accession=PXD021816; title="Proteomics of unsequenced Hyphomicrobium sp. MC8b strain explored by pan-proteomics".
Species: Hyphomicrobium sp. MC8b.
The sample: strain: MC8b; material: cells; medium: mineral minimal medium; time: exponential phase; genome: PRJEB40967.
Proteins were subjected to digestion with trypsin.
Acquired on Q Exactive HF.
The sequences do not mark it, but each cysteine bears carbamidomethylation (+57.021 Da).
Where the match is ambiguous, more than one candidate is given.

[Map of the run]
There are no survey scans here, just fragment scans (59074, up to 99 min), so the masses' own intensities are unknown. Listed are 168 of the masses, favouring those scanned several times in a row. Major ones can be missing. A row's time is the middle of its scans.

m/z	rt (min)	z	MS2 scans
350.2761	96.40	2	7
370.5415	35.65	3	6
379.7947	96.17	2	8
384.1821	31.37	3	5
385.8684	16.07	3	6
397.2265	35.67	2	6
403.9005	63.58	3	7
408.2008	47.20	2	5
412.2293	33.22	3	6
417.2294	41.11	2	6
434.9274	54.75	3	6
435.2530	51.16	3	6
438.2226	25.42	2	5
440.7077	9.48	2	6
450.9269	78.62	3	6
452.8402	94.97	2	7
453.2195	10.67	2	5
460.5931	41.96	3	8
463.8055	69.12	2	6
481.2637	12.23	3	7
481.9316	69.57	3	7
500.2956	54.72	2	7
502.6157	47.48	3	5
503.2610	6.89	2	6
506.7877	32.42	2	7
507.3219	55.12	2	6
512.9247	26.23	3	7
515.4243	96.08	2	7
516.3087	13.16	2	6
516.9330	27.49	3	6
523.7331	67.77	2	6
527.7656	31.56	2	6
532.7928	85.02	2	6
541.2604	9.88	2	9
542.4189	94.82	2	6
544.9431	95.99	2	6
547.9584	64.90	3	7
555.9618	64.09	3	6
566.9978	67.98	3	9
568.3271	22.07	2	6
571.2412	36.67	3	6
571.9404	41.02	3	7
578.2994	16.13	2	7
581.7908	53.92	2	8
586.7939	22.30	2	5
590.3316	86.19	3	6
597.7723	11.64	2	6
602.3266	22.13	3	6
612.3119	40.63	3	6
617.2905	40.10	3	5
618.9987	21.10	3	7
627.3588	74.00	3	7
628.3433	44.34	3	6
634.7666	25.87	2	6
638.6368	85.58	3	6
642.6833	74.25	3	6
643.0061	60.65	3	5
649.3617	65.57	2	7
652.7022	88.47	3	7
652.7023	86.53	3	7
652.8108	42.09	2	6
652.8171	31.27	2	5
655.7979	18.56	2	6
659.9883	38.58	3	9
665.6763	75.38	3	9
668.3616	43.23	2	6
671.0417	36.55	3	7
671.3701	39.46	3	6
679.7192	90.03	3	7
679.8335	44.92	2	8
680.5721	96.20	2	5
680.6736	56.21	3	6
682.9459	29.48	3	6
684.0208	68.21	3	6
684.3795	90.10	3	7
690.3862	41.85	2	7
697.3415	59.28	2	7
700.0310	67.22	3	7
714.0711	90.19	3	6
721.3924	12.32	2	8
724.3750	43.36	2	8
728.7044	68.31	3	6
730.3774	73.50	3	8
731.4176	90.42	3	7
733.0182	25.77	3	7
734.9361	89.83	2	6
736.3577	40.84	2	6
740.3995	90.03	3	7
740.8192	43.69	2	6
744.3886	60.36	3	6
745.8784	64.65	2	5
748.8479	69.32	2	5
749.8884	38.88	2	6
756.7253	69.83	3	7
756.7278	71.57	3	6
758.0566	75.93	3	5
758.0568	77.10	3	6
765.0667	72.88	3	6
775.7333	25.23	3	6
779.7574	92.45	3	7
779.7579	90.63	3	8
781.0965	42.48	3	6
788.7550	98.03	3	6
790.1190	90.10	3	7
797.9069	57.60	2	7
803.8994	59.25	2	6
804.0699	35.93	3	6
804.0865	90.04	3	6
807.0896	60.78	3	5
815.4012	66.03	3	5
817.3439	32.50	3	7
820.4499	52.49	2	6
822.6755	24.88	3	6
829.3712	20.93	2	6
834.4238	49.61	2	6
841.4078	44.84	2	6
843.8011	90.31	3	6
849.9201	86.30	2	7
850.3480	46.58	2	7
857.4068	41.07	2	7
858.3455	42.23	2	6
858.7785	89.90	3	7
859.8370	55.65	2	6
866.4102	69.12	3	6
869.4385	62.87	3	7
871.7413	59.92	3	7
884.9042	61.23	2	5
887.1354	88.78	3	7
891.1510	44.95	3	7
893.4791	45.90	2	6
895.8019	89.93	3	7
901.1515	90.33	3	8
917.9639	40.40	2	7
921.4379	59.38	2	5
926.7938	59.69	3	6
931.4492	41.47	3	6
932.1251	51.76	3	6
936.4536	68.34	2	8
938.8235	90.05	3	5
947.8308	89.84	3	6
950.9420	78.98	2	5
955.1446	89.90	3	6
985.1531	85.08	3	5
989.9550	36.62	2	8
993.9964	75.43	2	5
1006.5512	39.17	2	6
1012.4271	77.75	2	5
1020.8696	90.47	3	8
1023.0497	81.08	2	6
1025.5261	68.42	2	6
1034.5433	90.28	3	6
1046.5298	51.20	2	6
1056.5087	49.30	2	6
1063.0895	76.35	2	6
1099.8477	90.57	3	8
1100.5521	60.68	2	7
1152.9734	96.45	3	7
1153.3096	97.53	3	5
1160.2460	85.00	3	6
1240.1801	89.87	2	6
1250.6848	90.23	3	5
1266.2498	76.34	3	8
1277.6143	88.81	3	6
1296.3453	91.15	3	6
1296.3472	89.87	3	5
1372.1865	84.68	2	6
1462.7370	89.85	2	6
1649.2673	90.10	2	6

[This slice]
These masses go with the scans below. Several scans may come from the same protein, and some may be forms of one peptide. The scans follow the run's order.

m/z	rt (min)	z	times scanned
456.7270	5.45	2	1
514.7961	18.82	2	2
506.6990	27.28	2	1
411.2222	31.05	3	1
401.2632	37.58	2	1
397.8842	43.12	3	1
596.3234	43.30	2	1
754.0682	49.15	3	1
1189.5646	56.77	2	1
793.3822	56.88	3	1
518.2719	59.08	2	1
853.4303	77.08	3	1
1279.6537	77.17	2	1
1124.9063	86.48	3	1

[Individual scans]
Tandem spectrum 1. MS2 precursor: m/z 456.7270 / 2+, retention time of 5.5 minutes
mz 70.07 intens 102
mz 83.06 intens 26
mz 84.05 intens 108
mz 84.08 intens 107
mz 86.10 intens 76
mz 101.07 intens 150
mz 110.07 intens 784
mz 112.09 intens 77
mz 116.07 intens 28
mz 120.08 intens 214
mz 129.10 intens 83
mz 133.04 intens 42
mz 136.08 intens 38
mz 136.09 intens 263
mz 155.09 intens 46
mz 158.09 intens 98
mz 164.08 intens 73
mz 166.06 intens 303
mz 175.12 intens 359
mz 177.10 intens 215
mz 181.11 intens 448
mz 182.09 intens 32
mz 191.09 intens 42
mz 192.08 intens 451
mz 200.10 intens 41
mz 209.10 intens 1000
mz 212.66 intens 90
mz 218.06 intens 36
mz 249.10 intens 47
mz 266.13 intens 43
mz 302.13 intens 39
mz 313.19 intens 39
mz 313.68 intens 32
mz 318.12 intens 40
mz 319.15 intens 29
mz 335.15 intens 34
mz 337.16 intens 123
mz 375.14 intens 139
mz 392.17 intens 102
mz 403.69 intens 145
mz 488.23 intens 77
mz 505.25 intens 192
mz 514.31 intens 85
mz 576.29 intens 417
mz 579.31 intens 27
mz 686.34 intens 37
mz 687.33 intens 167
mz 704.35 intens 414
Suggested sequence: AHQALGCR
Match confidence: very high, 99%
Protein: D-alanine--D-alanine ligase (ddl, A0A1I7MU27, Hyphomicrobium facile)
Peak identities:
175.12: y1 +R
335.15: y2 +C
392.17: y3 +G
505.25: y4 +L
576.29: y5 +A
704.35: y6 +Q
209.10: b2 +AH
337.16: b3 +Q
158.09: y1-NH3
318.12: y2-NH3
375.14: y3-NH3
488.23: y4-NH3
687.33: y6-NH3
191.09: b2-H2O
319.15: b3-H2O
181.11: a2
200.10: internal-QA
218.06: internal-GC
266.13: internal-HQ
313.19: internal-QAL
84.05: immonium Q-NH3
86.10: immonium L/I
101.07: immonium Q
110.07: immonium H
112.09: immonium R-NH3
133.04: immonium C(cam)

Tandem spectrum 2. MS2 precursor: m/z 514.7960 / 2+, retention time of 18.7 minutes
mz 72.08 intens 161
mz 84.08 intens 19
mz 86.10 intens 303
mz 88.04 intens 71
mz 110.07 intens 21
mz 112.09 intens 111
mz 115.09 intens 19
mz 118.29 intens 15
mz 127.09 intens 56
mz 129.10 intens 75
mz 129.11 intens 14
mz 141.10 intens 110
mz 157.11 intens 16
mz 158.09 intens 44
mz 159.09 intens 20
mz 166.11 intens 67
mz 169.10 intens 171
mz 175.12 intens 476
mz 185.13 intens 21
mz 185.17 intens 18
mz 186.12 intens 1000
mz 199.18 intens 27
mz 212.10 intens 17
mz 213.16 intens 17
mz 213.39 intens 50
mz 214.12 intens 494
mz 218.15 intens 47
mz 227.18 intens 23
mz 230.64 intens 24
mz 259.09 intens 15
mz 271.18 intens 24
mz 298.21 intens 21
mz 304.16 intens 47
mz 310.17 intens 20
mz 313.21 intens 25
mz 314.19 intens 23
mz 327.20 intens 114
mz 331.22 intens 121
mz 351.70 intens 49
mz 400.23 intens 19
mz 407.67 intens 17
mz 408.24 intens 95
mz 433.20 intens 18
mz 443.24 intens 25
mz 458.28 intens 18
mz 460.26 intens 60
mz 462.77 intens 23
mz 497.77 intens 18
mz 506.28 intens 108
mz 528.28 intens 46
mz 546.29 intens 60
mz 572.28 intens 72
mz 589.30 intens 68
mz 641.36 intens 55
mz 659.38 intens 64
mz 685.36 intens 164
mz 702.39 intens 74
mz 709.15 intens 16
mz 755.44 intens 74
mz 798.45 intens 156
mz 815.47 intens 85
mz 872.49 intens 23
Suggested sequence: NVILEERR
Match confidence: very high, 99%
Protein: a variant or close relative of Zinc protease (SAMN04488557_2613, A0A1I7NLN6, Hyphomicrobium facile)
Peak identities:
175.12: y1 +R
331.22: y2 +R
460.26: y3 +E
589.30: y4 +E
702.39: y5 +L
351.70: y5 2+
815.47: y6 +I
408.24: y6 2+
214.12: b2 +NV
327.20: b3 +I
157.11: y1-H2O
158.09: y1-NH3
313.21: y2-H2O
314.19: y2-NH3
443.24: y3-NH3
572.28: y4-NH3
685.36: y5-NH3
798.45: y6-NH3
310.17: b3-NH3
186.12: a2
506.28: precursor-NH3 2+
185.17: internal-VI-CO
199.18: internal-IL-CO
213.16: internal-VI
227.18: internal-IL
259.09: internal-EE
528.28: internal-LEER
72.08: immonium V
86.10: immonium L/I
112.09: immonium R-NH3
129.11: immonium R

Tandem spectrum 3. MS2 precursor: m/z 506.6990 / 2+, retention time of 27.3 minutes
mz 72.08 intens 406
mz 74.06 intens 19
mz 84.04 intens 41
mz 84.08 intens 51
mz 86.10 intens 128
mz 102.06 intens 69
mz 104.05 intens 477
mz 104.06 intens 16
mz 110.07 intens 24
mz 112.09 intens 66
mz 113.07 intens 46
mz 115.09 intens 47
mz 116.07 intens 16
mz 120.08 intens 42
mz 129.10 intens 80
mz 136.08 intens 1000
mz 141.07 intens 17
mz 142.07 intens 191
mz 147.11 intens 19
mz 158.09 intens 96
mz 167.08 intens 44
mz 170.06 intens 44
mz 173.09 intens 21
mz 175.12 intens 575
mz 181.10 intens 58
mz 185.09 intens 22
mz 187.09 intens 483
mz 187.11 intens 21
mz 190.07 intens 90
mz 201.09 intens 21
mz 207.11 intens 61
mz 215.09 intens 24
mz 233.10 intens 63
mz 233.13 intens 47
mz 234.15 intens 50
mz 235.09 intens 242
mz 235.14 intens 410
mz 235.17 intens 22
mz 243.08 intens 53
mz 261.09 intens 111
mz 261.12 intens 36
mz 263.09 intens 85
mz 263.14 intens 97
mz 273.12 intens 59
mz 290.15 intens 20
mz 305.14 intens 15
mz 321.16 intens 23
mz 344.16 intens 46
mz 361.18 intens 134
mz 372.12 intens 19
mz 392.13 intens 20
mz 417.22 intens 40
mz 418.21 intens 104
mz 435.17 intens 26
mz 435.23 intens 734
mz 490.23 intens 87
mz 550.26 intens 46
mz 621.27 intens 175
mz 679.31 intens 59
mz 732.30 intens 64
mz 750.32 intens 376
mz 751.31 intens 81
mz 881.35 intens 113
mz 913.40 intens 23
Suggested sequence: MMEMEADR
Match confidence: very high, 99%
Protein: Zinc protease (SAMN04488557_2613, A0A1I7NLN6, Hyphomicrobium facile)
Peak identities:
175.12: y1 +R
290.15: y2 +D
361.18: y3 +A
490.23: y4 +E
621.27: y5 +M
881.35: y7 +ME
263.09: b2 +MM
392.13: b3 +E
158.09: y1-NH3
273.12: y2-NH3
344.16: y3-NH3
732.30: y6-H2O
235.09: a2
84.04: immonium E-H2O
102.06: immonium E
104.05: immonium M
112.09: immonium R-NH3

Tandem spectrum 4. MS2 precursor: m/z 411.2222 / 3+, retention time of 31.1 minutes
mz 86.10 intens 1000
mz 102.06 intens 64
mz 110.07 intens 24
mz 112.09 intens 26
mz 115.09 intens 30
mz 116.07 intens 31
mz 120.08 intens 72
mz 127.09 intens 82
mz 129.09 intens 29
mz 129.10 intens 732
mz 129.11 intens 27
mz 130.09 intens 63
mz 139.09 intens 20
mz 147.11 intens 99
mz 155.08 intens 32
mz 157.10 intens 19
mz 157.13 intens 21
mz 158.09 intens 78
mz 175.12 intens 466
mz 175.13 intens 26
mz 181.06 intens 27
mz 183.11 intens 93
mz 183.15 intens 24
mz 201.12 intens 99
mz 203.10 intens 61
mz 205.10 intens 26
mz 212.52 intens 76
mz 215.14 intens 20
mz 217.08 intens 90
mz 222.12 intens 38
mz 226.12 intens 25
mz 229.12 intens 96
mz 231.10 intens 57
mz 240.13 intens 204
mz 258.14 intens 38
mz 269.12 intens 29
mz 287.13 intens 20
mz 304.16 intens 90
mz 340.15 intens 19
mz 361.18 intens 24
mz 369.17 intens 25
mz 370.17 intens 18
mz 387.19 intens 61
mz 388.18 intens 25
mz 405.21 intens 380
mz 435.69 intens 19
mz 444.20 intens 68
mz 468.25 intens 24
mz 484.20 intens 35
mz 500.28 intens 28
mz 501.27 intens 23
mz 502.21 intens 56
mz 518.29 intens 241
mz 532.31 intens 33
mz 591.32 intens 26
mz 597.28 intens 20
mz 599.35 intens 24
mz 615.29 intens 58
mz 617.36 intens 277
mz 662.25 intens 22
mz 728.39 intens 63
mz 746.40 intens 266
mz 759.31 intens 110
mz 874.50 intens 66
Suggested sequence: LDEKEVLTER
Match confidence: very high, 99%
Protein: Zinc protease (SAMN04488557_2613, A0A1I7NLN6, Hyphomicrobium facile)
Peak identities:
175.12: y1 +R
304.16: y2 +E
405.21: y3 +T
518.29: y4 +L
617.36: y5 +V
746.40: y6 +E
874.50: y7 +K
229.12: b2 +LD
615.29: b5 +EKE
158.09: y1-NH3
287.13: y2-NH3
388.18: y3-NH3
500.28: y4-H2O
599.35: y5-H2O
728.39: y6-H2O
340.15: b3-H2O
468.25: b4-H2O
597.28: b5-H2O
201.12: a2
203.10: internal-TE-CO
215.14: internal-LT
231.10: internal-TE
240.13: internal-EK-H2O
258.14: internal-EK
369.17: internal-EKE-H2O
387.19: internal-EKE
502.21: internal-DEKE
86.10: immonium L/I
102.06: immonium E
112.09: immonium R-NH3
129.11: immonium R

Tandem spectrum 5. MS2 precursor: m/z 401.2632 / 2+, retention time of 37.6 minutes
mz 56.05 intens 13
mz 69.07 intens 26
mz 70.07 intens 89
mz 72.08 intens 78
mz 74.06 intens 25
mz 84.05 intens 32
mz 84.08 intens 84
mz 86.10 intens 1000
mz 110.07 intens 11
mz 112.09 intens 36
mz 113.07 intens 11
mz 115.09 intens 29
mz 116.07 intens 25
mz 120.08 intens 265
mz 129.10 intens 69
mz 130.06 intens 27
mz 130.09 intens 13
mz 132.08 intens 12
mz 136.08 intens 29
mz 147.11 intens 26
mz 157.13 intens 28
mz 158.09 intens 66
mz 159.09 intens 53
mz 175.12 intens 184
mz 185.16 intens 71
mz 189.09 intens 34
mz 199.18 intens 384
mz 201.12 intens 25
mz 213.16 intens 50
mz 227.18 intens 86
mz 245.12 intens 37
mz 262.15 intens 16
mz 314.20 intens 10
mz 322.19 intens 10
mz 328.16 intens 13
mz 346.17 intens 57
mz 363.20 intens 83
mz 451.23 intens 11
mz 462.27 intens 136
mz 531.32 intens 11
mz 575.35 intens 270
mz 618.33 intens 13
Suggested sequence: LIIVTSR
Match confidence: very high, 98%
Protein: DUF218 domain-containing protein (HYPDE_37548, N0BFF0, Hyphomicrobium denitrificans)
Peak identities:
175.12: y1 +R
262.15: y2 +S
363.20: y3 +T
462.27: y4 +V
575.35: y5 +I
227.18: b2 +LI
158.09: y1-NH3
245.12: y2-NH3
346.17: y3-NH3
199.18: a2
185.16: internal-IV-CO
189.09: internal-TS
201.12: internal-VT
213.16: internal-IV
72.08: immonium V
74.06: immonium T
86.10: immonium L/I
112.09: immonium R-NH3

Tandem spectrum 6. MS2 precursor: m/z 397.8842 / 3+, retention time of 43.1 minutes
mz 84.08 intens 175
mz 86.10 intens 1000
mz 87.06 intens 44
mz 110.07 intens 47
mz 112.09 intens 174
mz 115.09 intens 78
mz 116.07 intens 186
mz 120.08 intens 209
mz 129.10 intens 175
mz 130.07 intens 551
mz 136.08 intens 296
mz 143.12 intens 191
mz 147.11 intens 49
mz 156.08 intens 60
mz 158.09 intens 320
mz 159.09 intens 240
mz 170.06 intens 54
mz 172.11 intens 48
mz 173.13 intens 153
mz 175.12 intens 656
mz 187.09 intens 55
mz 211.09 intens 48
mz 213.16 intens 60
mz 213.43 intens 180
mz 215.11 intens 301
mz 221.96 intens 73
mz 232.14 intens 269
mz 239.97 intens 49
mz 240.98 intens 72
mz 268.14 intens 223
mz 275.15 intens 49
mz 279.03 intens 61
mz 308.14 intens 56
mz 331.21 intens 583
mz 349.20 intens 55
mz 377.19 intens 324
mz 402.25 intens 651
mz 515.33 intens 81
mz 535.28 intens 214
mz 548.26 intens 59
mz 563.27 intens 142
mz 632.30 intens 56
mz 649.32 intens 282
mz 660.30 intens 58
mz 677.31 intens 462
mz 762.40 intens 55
Suggested sequence: RYGWNLAVGR
Match confidence: very high, 99%
Protein: Zinc protease (SAMN04488557_2613, A0A1I7NLN6, Hyphomicrobium facile)
Peak identities:
175.12: y1 +R
232.14: y2 +G
331.21: y3 +V
402.25: y4 +A
515.33: y5 +L
377.19: b3 +RYG
563.27: b4 +W
677.31: b5 +N
158.09: y1-NH3
215.11: y2-NH3
349.20: a3
535.28: a4
649.32: a5
86.10: immonium L/I
87.06: immonium N
112.09: immonium R-NH3
136.08: immonium Y
159.09: immonium W

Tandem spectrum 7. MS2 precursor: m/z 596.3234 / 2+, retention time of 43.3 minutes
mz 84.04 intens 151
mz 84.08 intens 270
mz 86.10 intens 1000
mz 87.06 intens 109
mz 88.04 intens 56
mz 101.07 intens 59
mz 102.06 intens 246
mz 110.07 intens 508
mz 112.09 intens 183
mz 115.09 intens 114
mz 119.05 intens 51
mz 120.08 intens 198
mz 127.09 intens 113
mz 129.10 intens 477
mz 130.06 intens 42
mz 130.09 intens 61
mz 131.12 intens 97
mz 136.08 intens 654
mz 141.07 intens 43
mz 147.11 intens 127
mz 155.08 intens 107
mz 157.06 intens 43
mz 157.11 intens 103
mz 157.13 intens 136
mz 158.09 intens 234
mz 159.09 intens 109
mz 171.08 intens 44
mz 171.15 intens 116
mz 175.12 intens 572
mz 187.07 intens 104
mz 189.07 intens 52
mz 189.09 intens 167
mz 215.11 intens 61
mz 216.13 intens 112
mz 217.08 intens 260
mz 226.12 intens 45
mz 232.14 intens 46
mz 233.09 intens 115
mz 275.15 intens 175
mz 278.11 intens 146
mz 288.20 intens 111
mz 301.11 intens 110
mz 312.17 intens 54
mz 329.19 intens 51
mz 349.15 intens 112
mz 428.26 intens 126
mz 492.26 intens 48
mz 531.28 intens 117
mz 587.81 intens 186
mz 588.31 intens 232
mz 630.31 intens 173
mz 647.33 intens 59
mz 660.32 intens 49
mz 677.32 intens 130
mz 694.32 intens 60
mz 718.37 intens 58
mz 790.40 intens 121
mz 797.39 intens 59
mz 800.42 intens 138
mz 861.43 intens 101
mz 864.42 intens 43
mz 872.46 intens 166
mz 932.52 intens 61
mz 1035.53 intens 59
Same neutral mass as scan 6, in a different charge state and at about the same time. Shared peaks include that scan's b5, y1 and y2.
Suggested sequence: RYGWNLAVGR
Match confidence: very high, 99%
Protein: Zinc protease (SAMN04488557_2613, A0A1I7NLN6, Hyphomicrobium facile)
Peak identities:
175.12: y1 +R
232.14: y2 +G
872.46: y8
1035.53: y9 +Y
677.32: b5
790.40: b6 +L
861.43: b7 +A
157.11: y1-H2O
158.09: y1-NH3
215.11: y2-NH3
587.81: precursor-NH3 2+
86.10: immonium L/I
87.06: immonium N
112.09: immonium R-NH3
136.08: immonium Y
159.09: immonium W

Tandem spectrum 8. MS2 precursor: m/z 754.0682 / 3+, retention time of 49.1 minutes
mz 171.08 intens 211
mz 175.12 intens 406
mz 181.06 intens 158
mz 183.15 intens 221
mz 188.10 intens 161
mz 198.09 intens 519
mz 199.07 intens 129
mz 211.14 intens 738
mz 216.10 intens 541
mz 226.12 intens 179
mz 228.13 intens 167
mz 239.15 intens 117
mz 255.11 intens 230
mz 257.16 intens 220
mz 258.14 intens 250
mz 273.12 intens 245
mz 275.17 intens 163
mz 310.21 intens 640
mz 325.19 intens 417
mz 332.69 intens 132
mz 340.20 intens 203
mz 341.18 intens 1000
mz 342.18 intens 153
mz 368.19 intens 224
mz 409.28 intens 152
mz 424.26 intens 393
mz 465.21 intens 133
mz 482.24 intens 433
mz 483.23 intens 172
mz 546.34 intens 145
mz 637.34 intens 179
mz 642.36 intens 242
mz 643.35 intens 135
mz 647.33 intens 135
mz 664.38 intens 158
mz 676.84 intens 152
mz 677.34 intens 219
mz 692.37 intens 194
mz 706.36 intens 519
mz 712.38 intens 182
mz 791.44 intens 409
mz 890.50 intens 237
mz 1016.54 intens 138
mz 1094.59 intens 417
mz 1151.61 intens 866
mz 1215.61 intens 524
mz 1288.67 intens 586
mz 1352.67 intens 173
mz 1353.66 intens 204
Suggested sequence: no confident match

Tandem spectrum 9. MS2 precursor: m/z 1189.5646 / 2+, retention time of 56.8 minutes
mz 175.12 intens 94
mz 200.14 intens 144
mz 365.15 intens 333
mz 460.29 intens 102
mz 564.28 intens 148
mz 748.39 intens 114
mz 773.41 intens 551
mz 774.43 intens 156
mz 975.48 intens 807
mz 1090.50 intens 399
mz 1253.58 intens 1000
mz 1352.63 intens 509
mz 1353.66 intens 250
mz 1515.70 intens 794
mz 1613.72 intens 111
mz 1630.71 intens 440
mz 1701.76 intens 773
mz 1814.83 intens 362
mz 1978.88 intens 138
Suggested sequence: AKNSYLADYVYDSDNQATLAR
Match confidence: very high, 99%
Protein: Zinc protease (SAMN04488557_2613, A0A1I7NLN6, Hyphomicrobium facile)
Peak identities:
175.12: y1 +R
460.29: y4 +TLA
773.41: y7 +NQA
975.48: y9 +SD
1090.50: y10 +D
1253.58: y11 +Y
1352.63: y12 +V
1515.70: y13 +Y
1630.71: y14 +D
1701.76: y15 +A
1814.83: y16 +L
200.14: b2 +AK
564.28: b5 +NSY
748.39: b7 +LA
1613.72: y14-NH3
365.15: internal-NSY

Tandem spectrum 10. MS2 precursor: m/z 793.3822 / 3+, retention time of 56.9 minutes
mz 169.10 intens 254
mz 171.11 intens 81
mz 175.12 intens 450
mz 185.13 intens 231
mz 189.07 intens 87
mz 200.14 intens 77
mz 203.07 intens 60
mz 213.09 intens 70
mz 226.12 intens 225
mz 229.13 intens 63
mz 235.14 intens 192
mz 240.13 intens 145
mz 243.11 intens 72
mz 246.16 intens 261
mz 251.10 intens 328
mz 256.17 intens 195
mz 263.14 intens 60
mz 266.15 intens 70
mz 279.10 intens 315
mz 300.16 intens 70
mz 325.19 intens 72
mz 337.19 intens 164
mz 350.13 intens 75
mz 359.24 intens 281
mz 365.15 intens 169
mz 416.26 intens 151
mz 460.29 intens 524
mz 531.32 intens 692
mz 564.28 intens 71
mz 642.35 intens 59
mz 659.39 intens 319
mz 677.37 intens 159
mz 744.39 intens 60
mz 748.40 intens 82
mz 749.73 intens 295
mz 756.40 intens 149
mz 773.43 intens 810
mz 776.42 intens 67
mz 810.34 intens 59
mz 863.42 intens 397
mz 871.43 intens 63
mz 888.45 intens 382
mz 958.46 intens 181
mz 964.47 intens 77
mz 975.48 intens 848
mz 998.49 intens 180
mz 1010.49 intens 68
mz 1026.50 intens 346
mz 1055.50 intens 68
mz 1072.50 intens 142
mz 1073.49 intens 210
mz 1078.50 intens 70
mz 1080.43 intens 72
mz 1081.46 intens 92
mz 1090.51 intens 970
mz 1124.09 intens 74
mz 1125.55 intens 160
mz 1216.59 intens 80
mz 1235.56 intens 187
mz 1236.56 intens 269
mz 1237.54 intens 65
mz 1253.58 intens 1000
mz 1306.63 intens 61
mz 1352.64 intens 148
The same neutral mass as scan 9, in a different charge state and at about the same time. Shared peaks include that scan's b7, y1, y4, y7, y9, y10, y11 and y12.
Suggested sequence: AKNSYLADYVYDSDNQATLAR
Match confidence: very high, 99%
Protein: Zinc protease (SAMN04488557_2613, A0A1I7NLN6, Hyphomicrobium facile)
Peak identities:
175.12: y1 +R
246.16: y2 +A
359.24: y3 +L
460.29: y4 +T
531.32: y5 +A
659.39: y6 +Q
773.43: y7 +N
888.45: y8 +D
975.48: y9 +S
1090.51: y10 +D
1253.58: y11 +Y
1352.64: y12 +V
200.14: b2 +AK
564.28: b5 +NSY
677.37: b6 +L
748.40: b7 +A
863.42: b8 +D
1026.50: b9 +Y
1125.55: b10 +V
229.13: y2-NH3
642.35: y6-NH3
756.40: y7-NH3
871.43: y8-NH3
958.46: y9-NH3
1072.50: y10-H2O
1073.49: y10-NH3
1235.56: y11-H2O
1236.56: y11-NH3
998.49: a9
185.13: internal-LA
203.07: internal-DS
235.14: internal-YV-CO
243.11: internal-NQ
251.10: internal-SY
263.14: internal-YV
279.10: internal-DY
300.16: internal-LAD
350.13: internal-ADY
365.15: internal-NSY

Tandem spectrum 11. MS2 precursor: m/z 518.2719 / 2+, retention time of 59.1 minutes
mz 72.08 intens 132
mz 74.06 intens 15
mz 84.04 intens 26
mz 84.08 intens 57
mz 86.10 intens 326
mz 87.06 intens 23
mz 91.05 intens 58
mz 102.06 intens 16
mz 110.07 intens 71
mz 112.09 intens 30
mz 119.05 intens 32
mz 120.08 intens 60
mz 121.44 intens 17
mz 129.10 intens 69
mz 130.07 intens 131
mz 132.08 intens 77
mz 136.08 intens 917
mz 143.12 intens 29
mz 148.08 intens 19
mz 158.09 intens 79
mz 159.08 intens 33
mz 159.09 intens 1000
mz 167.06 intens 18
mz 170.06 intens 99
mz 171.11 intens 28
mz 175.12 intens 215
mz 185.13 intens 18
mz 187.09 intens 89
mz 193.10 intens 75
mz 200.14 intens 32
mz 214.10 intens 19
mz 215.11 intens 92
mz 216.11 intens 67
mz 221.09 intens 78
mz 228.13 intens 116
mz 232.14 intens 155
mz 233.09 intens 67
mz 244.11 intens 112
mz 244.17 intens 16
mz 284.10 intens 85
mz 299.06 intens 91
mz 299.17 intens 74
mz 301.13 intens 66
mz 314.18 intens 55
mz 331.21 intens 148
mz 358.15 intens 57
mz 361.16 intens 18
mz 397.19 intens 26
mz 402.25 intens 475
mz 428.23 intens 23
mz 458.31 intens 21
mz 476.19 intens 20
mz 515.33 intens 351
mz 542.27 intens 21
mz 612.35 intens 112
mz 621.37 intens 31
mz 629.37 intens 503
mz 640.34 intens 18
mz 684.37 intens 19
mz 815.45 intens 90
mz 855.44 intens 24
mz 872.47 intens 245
Against scan 6, this peptide measures about 156.10 Da lighter. Shared peaks include scan 6's y1, y2, y3, y4 and y5. Moved by the same mass: that scan's b3 to 221.09 (b2 here).
Suggested sequence: YGWNLAVGR
Match confidence: very high, 99%
Protein: Zinc protease (SAMN04488557_2613, A0A1I7NLN6, Hyphomicrobium facile)
Peak identities:
175.12: y1 +R
232.14: y2 +G
331.21: y3 +V
402.25: y4 +A
515.33: y5 +L
629.37: y6 +N
815.45: y7 +W
872.47: y8 +G
221.09: b2 +YG
158.09: y1-NH3
215.11: y2-NH3
314.18: y3-NH3
612.35: y6-NH3
855.44: y8-NH3
428.23: y8-NH3 2+
193.10: a2
143.12: internal-AV-CO
171.11: internal-AV
185.13: internal-LA
200.14: internal-NL-CO
216.11: internal-GW-CO
228.13: internal-NL
244.11: internal-GW
299.17: internal-NLA
301.13: internal-WN
358.15: internal-GWN
72.08: immonium V
86.10: immonium L/I
87.06: immonium N
112.09: immonium R-NH3
136.08: immonium Y
159.09: immonium W

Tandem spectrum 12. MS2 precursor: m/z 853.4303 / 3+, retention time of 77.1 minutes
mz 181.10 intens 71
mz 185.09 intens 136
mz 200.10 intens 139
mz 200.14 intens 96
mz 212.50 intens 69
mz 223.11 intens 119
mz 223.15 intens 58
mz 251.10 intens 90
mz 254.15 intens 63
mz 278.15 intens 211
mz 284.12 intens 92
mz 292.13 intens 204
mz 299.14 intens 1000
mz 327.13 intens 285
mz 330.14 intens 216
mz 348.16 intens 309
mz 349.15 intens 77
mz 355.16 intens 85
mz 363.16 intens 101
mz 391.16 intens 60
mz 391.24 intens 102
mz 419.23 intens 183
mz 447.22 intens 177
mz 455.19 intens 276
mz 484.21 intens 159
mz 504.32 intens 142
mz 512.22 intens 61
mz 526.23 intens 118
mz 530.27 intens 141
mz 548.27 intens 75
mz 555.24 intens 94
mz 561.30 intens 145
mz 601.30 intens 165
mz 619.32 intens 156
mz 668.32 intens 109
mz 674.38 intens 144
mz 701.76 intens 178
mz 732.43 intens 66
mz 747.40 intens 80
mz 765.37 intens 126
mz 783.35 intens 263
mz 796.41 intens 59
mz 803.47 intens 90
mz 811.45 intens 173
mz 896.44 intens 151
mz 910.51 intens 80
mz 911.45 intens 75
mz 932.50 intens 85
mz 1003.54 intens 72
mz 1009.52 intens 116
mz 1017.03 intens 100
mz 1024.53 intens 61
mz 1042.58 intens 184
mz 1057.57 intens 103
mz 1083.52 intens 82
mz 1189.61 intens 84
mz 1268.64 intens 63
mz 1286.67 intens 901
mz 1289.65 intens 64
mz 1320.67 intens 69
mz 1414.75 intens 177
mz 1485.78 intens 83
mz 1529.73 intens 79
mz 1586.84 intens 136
Suggested sequence: YYQAPSYVTAKPGEAEALDILMK
Match confidence: very high, 99%
Protein: Zinc protease (SAMN04488557_2613, A0A1I7NLN6, Hyphomicrobium facile)
Peak identities:
278.15: y2 +MK
391.24: y3 +L
504.32: y4 +I
732.43: y6 +LD
803.47: y7 +A
932.50: y8 +E
1003.54: y9 +A
1189.61: y11 +GE
1286.67: y12 +P
1414.75: y13 +K
1485.78: y14 +A
1586.84: y15 +T
1017.03: y19 2+
327.13: b2 +YY
455.19: b3 +Q
526.23: b4 +A
1268.64: y12-H2O
299.14: a2
185.09: internal-PS
200.10: internal-QA
200.14: internal-AK
223.11: internal-SY-CO
251.10: internal-SY
284.12: internal-PGE
292.13: internal-YQ
330.14: internal-PSY-H2O
348.16: internal-PSY
355.16: internal-PGEA
363.16: internal-YQA
447.22: internal-PSYV
548.27: internal-PSYVT
555.24: internal-PGEAEA

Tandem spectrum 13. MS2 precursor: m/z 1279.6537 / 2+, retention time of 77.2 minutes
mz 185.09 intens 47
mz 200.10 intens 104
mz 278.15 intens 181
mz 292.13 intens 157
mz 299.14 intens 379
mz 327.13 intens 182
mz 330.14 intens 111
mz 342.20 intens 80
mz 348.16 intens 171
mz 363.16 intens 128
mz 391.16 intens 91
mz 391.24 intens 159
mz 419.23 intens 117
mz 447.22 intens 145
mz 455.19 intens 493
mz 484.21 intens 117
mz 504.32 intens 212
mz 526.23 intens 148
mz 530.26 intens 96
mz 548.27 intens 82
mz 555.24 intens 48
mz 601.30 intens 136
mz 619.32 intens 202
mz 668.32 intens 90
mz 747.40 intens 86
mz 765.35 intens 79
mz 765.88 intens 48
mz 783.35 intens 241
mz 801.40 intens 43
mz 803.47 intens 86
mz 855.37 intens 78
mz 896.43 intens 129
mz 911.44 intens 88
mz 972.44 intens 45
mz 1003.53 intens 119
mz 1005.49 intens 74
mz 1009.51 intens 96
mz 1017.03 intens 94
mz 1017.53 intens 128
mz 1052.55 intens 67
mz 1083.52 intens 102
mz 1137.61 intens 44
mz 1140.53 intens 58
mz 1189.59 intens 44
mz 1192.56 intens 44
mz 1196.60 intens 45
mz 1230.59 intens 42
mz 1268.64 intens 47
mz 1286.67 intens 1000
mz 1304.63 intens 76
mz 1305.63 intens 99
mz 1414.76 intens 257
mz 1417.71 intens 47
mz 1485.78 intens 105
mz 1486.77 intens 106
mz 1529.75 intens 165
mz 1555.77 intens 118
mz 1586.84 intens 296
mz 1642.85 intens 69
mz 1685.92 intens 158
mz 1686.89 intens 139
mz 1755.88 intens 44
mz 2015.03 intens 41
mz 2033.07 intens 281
Same neutral mass as scan 12, at another charge and at about the same time. Shared peaks include scan 12's y3, y4, y7, y12, y13, y14, y15 and y19 2+.
Suggested sequence: YYQAPSYVTAKPGEAEALDILMK
Match confidence: high, 90%
Protein: Zinc protease (SAMN04488557_2613, A0A1I7NLN6, Hyphomicrobium facile)
Peak identities:
278.15: y2 +MK
391.24: y3 +L
504.32: y4 +I
803.47: y7 +ALD
1286.67: y12
1414.76: y13 +K
1485.78: y14 +A
1586.84: y15 +T
1685.92: y16 +V
2033.07: y19 +PSY
1017.03: y19 2+
1052.55: y20 2+ +A
327.13: b2 +YY
455.19: b3 +Q
526.23: b4 +A
972.44: b8
1555.77: b14
1268.64: y12-H2O
2015.03: y19-H2O
1189.59: y22-NH3 2+
855.37: b7-H2O
299.14: a2
185.09: internal-PS
200.10: internal-QA
292.13: internal-YQ
330.14: internal-PSY-H2O
342.20: internal-LDI
348.16: internal-PSY
363.16: internal-YQA
447.22: internal-PSYV
484.21: internal-PGEAE
548.27: internal-PSYVT
555.24: internal-PGEAEA
1017.53: y19 2+ isotope

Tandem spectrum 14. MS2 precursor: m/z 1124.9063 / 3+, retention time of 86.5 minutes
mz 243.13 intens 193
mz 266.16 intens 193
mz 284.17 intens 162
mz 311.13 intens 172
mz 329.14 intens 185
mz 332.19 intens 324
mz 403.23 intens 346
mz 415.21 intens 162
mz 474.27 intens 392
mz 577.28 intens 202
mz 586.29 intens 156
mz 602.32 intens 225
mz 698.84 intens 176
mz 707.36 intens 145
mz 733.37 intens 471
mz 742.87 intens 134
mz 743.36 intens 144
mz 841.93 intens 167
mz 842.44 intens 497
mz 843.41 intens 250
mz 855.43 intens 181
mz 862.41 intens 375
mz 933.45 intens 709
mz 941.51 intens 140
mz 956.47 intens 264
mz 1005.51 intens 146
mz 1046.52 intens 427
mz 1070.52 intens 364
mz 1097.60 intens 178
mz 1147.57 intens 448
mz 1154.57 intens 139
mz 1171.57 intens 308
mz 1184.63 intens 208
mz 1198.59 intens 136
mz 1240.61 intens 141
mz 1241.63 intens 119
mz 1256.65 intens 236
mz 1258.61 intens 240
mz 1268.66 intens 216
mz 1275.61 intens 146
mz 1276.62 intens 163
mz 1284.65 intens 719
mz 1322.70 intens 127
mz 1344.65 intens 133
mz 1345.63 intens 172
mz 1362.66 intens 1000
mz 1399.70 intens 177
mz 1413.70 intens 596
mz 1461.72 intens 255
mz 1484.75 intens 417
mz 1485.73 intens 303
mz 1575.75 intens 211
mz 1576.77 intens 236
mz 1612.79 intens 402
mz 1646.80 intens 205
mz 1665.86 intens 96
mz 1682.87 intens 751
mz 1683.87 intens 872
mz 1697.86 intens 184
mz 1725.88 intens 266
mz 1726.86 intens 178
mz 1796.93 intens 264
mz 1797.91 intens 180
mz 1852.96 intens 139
Suggested sequence: FGEDGCVQGVLELLGIPYTHSGVLASALAMHK isolated at M+3
Match confidence: low, 55%
Protein: D-alanine--D-alanine ligase (ddl, A0A1I7MU27, Hyphomicrobium facile), if the peptide is right
Peak identities:
284.17: y2 +HK
415.21: y3 +M
941.51: y9
1097.60: y11 +GV
1184.63: y12 +S
1682.87: y16
841.93: y16 2+
1852.96: y18 +GI
266.16: y2-H2O
1665.86: y16-NH3
842.44: y16 2+ isotope
1683.87: y16 isotope

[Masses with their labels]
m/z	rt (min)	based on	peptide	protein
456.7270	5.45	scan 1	AHQALGCR	ddl
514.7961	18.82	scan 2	NVILEERR	a variant or close relative of Zinc protease (A0A1I7NLN6)
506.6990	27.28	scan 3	MMEMEADR	Zinc protease (A0A1I7NLN6)
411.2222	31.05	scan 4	LDEKEVLTER	Zinc protease (A0A1I7NLN6)
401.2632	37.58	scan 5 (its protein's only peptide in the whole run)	LIIVTSR	DUF218 domain-containing protein (N0BFF0) (rests on one peptide)
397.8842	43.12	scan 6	RYGWNLAVGR	Zinc protease (A0A1I7NLN6)
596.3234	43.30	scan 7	RYGWNLAVGR	Zinc protease (A0A1I7NLN6)
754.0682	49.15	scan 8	unknown	-
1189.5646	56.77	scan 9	AKNSYLADYVYDSDNQATLAR	Zinc protease (A0A1I7NLN6)
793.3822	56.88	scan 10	AKNSYLADYVYDSDNQATLAR	Zinc protease (A0A1I7NLN6)
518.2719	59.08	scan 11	YGWNLAVGR	Zinc protease (A0A1I7NLN6)
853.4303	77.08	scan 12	YYQAPSYVTAKPGEAEALDILMK	Zinc protease (A0A1I7NLN6)
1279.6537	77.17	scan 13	YYQAPSYVTAKPGEAEALDILMK	Zinc protease (A0A1I7NLN6)
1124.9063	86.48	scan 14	FGEDGCVQGVLELLGIPYTHSGVLASALAMHK isolated at M+3 (uncertain)	ddl, if the peptide is right

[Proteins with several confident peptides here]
- Scans 2, 3, 4, 6, 7, 9, 10, 11, 12 and 13: 7 peptides of Zinc protease (SAMN04488557_2613, A0A1I7NLN6, Hyphomicrobium facile) or of its close relatives.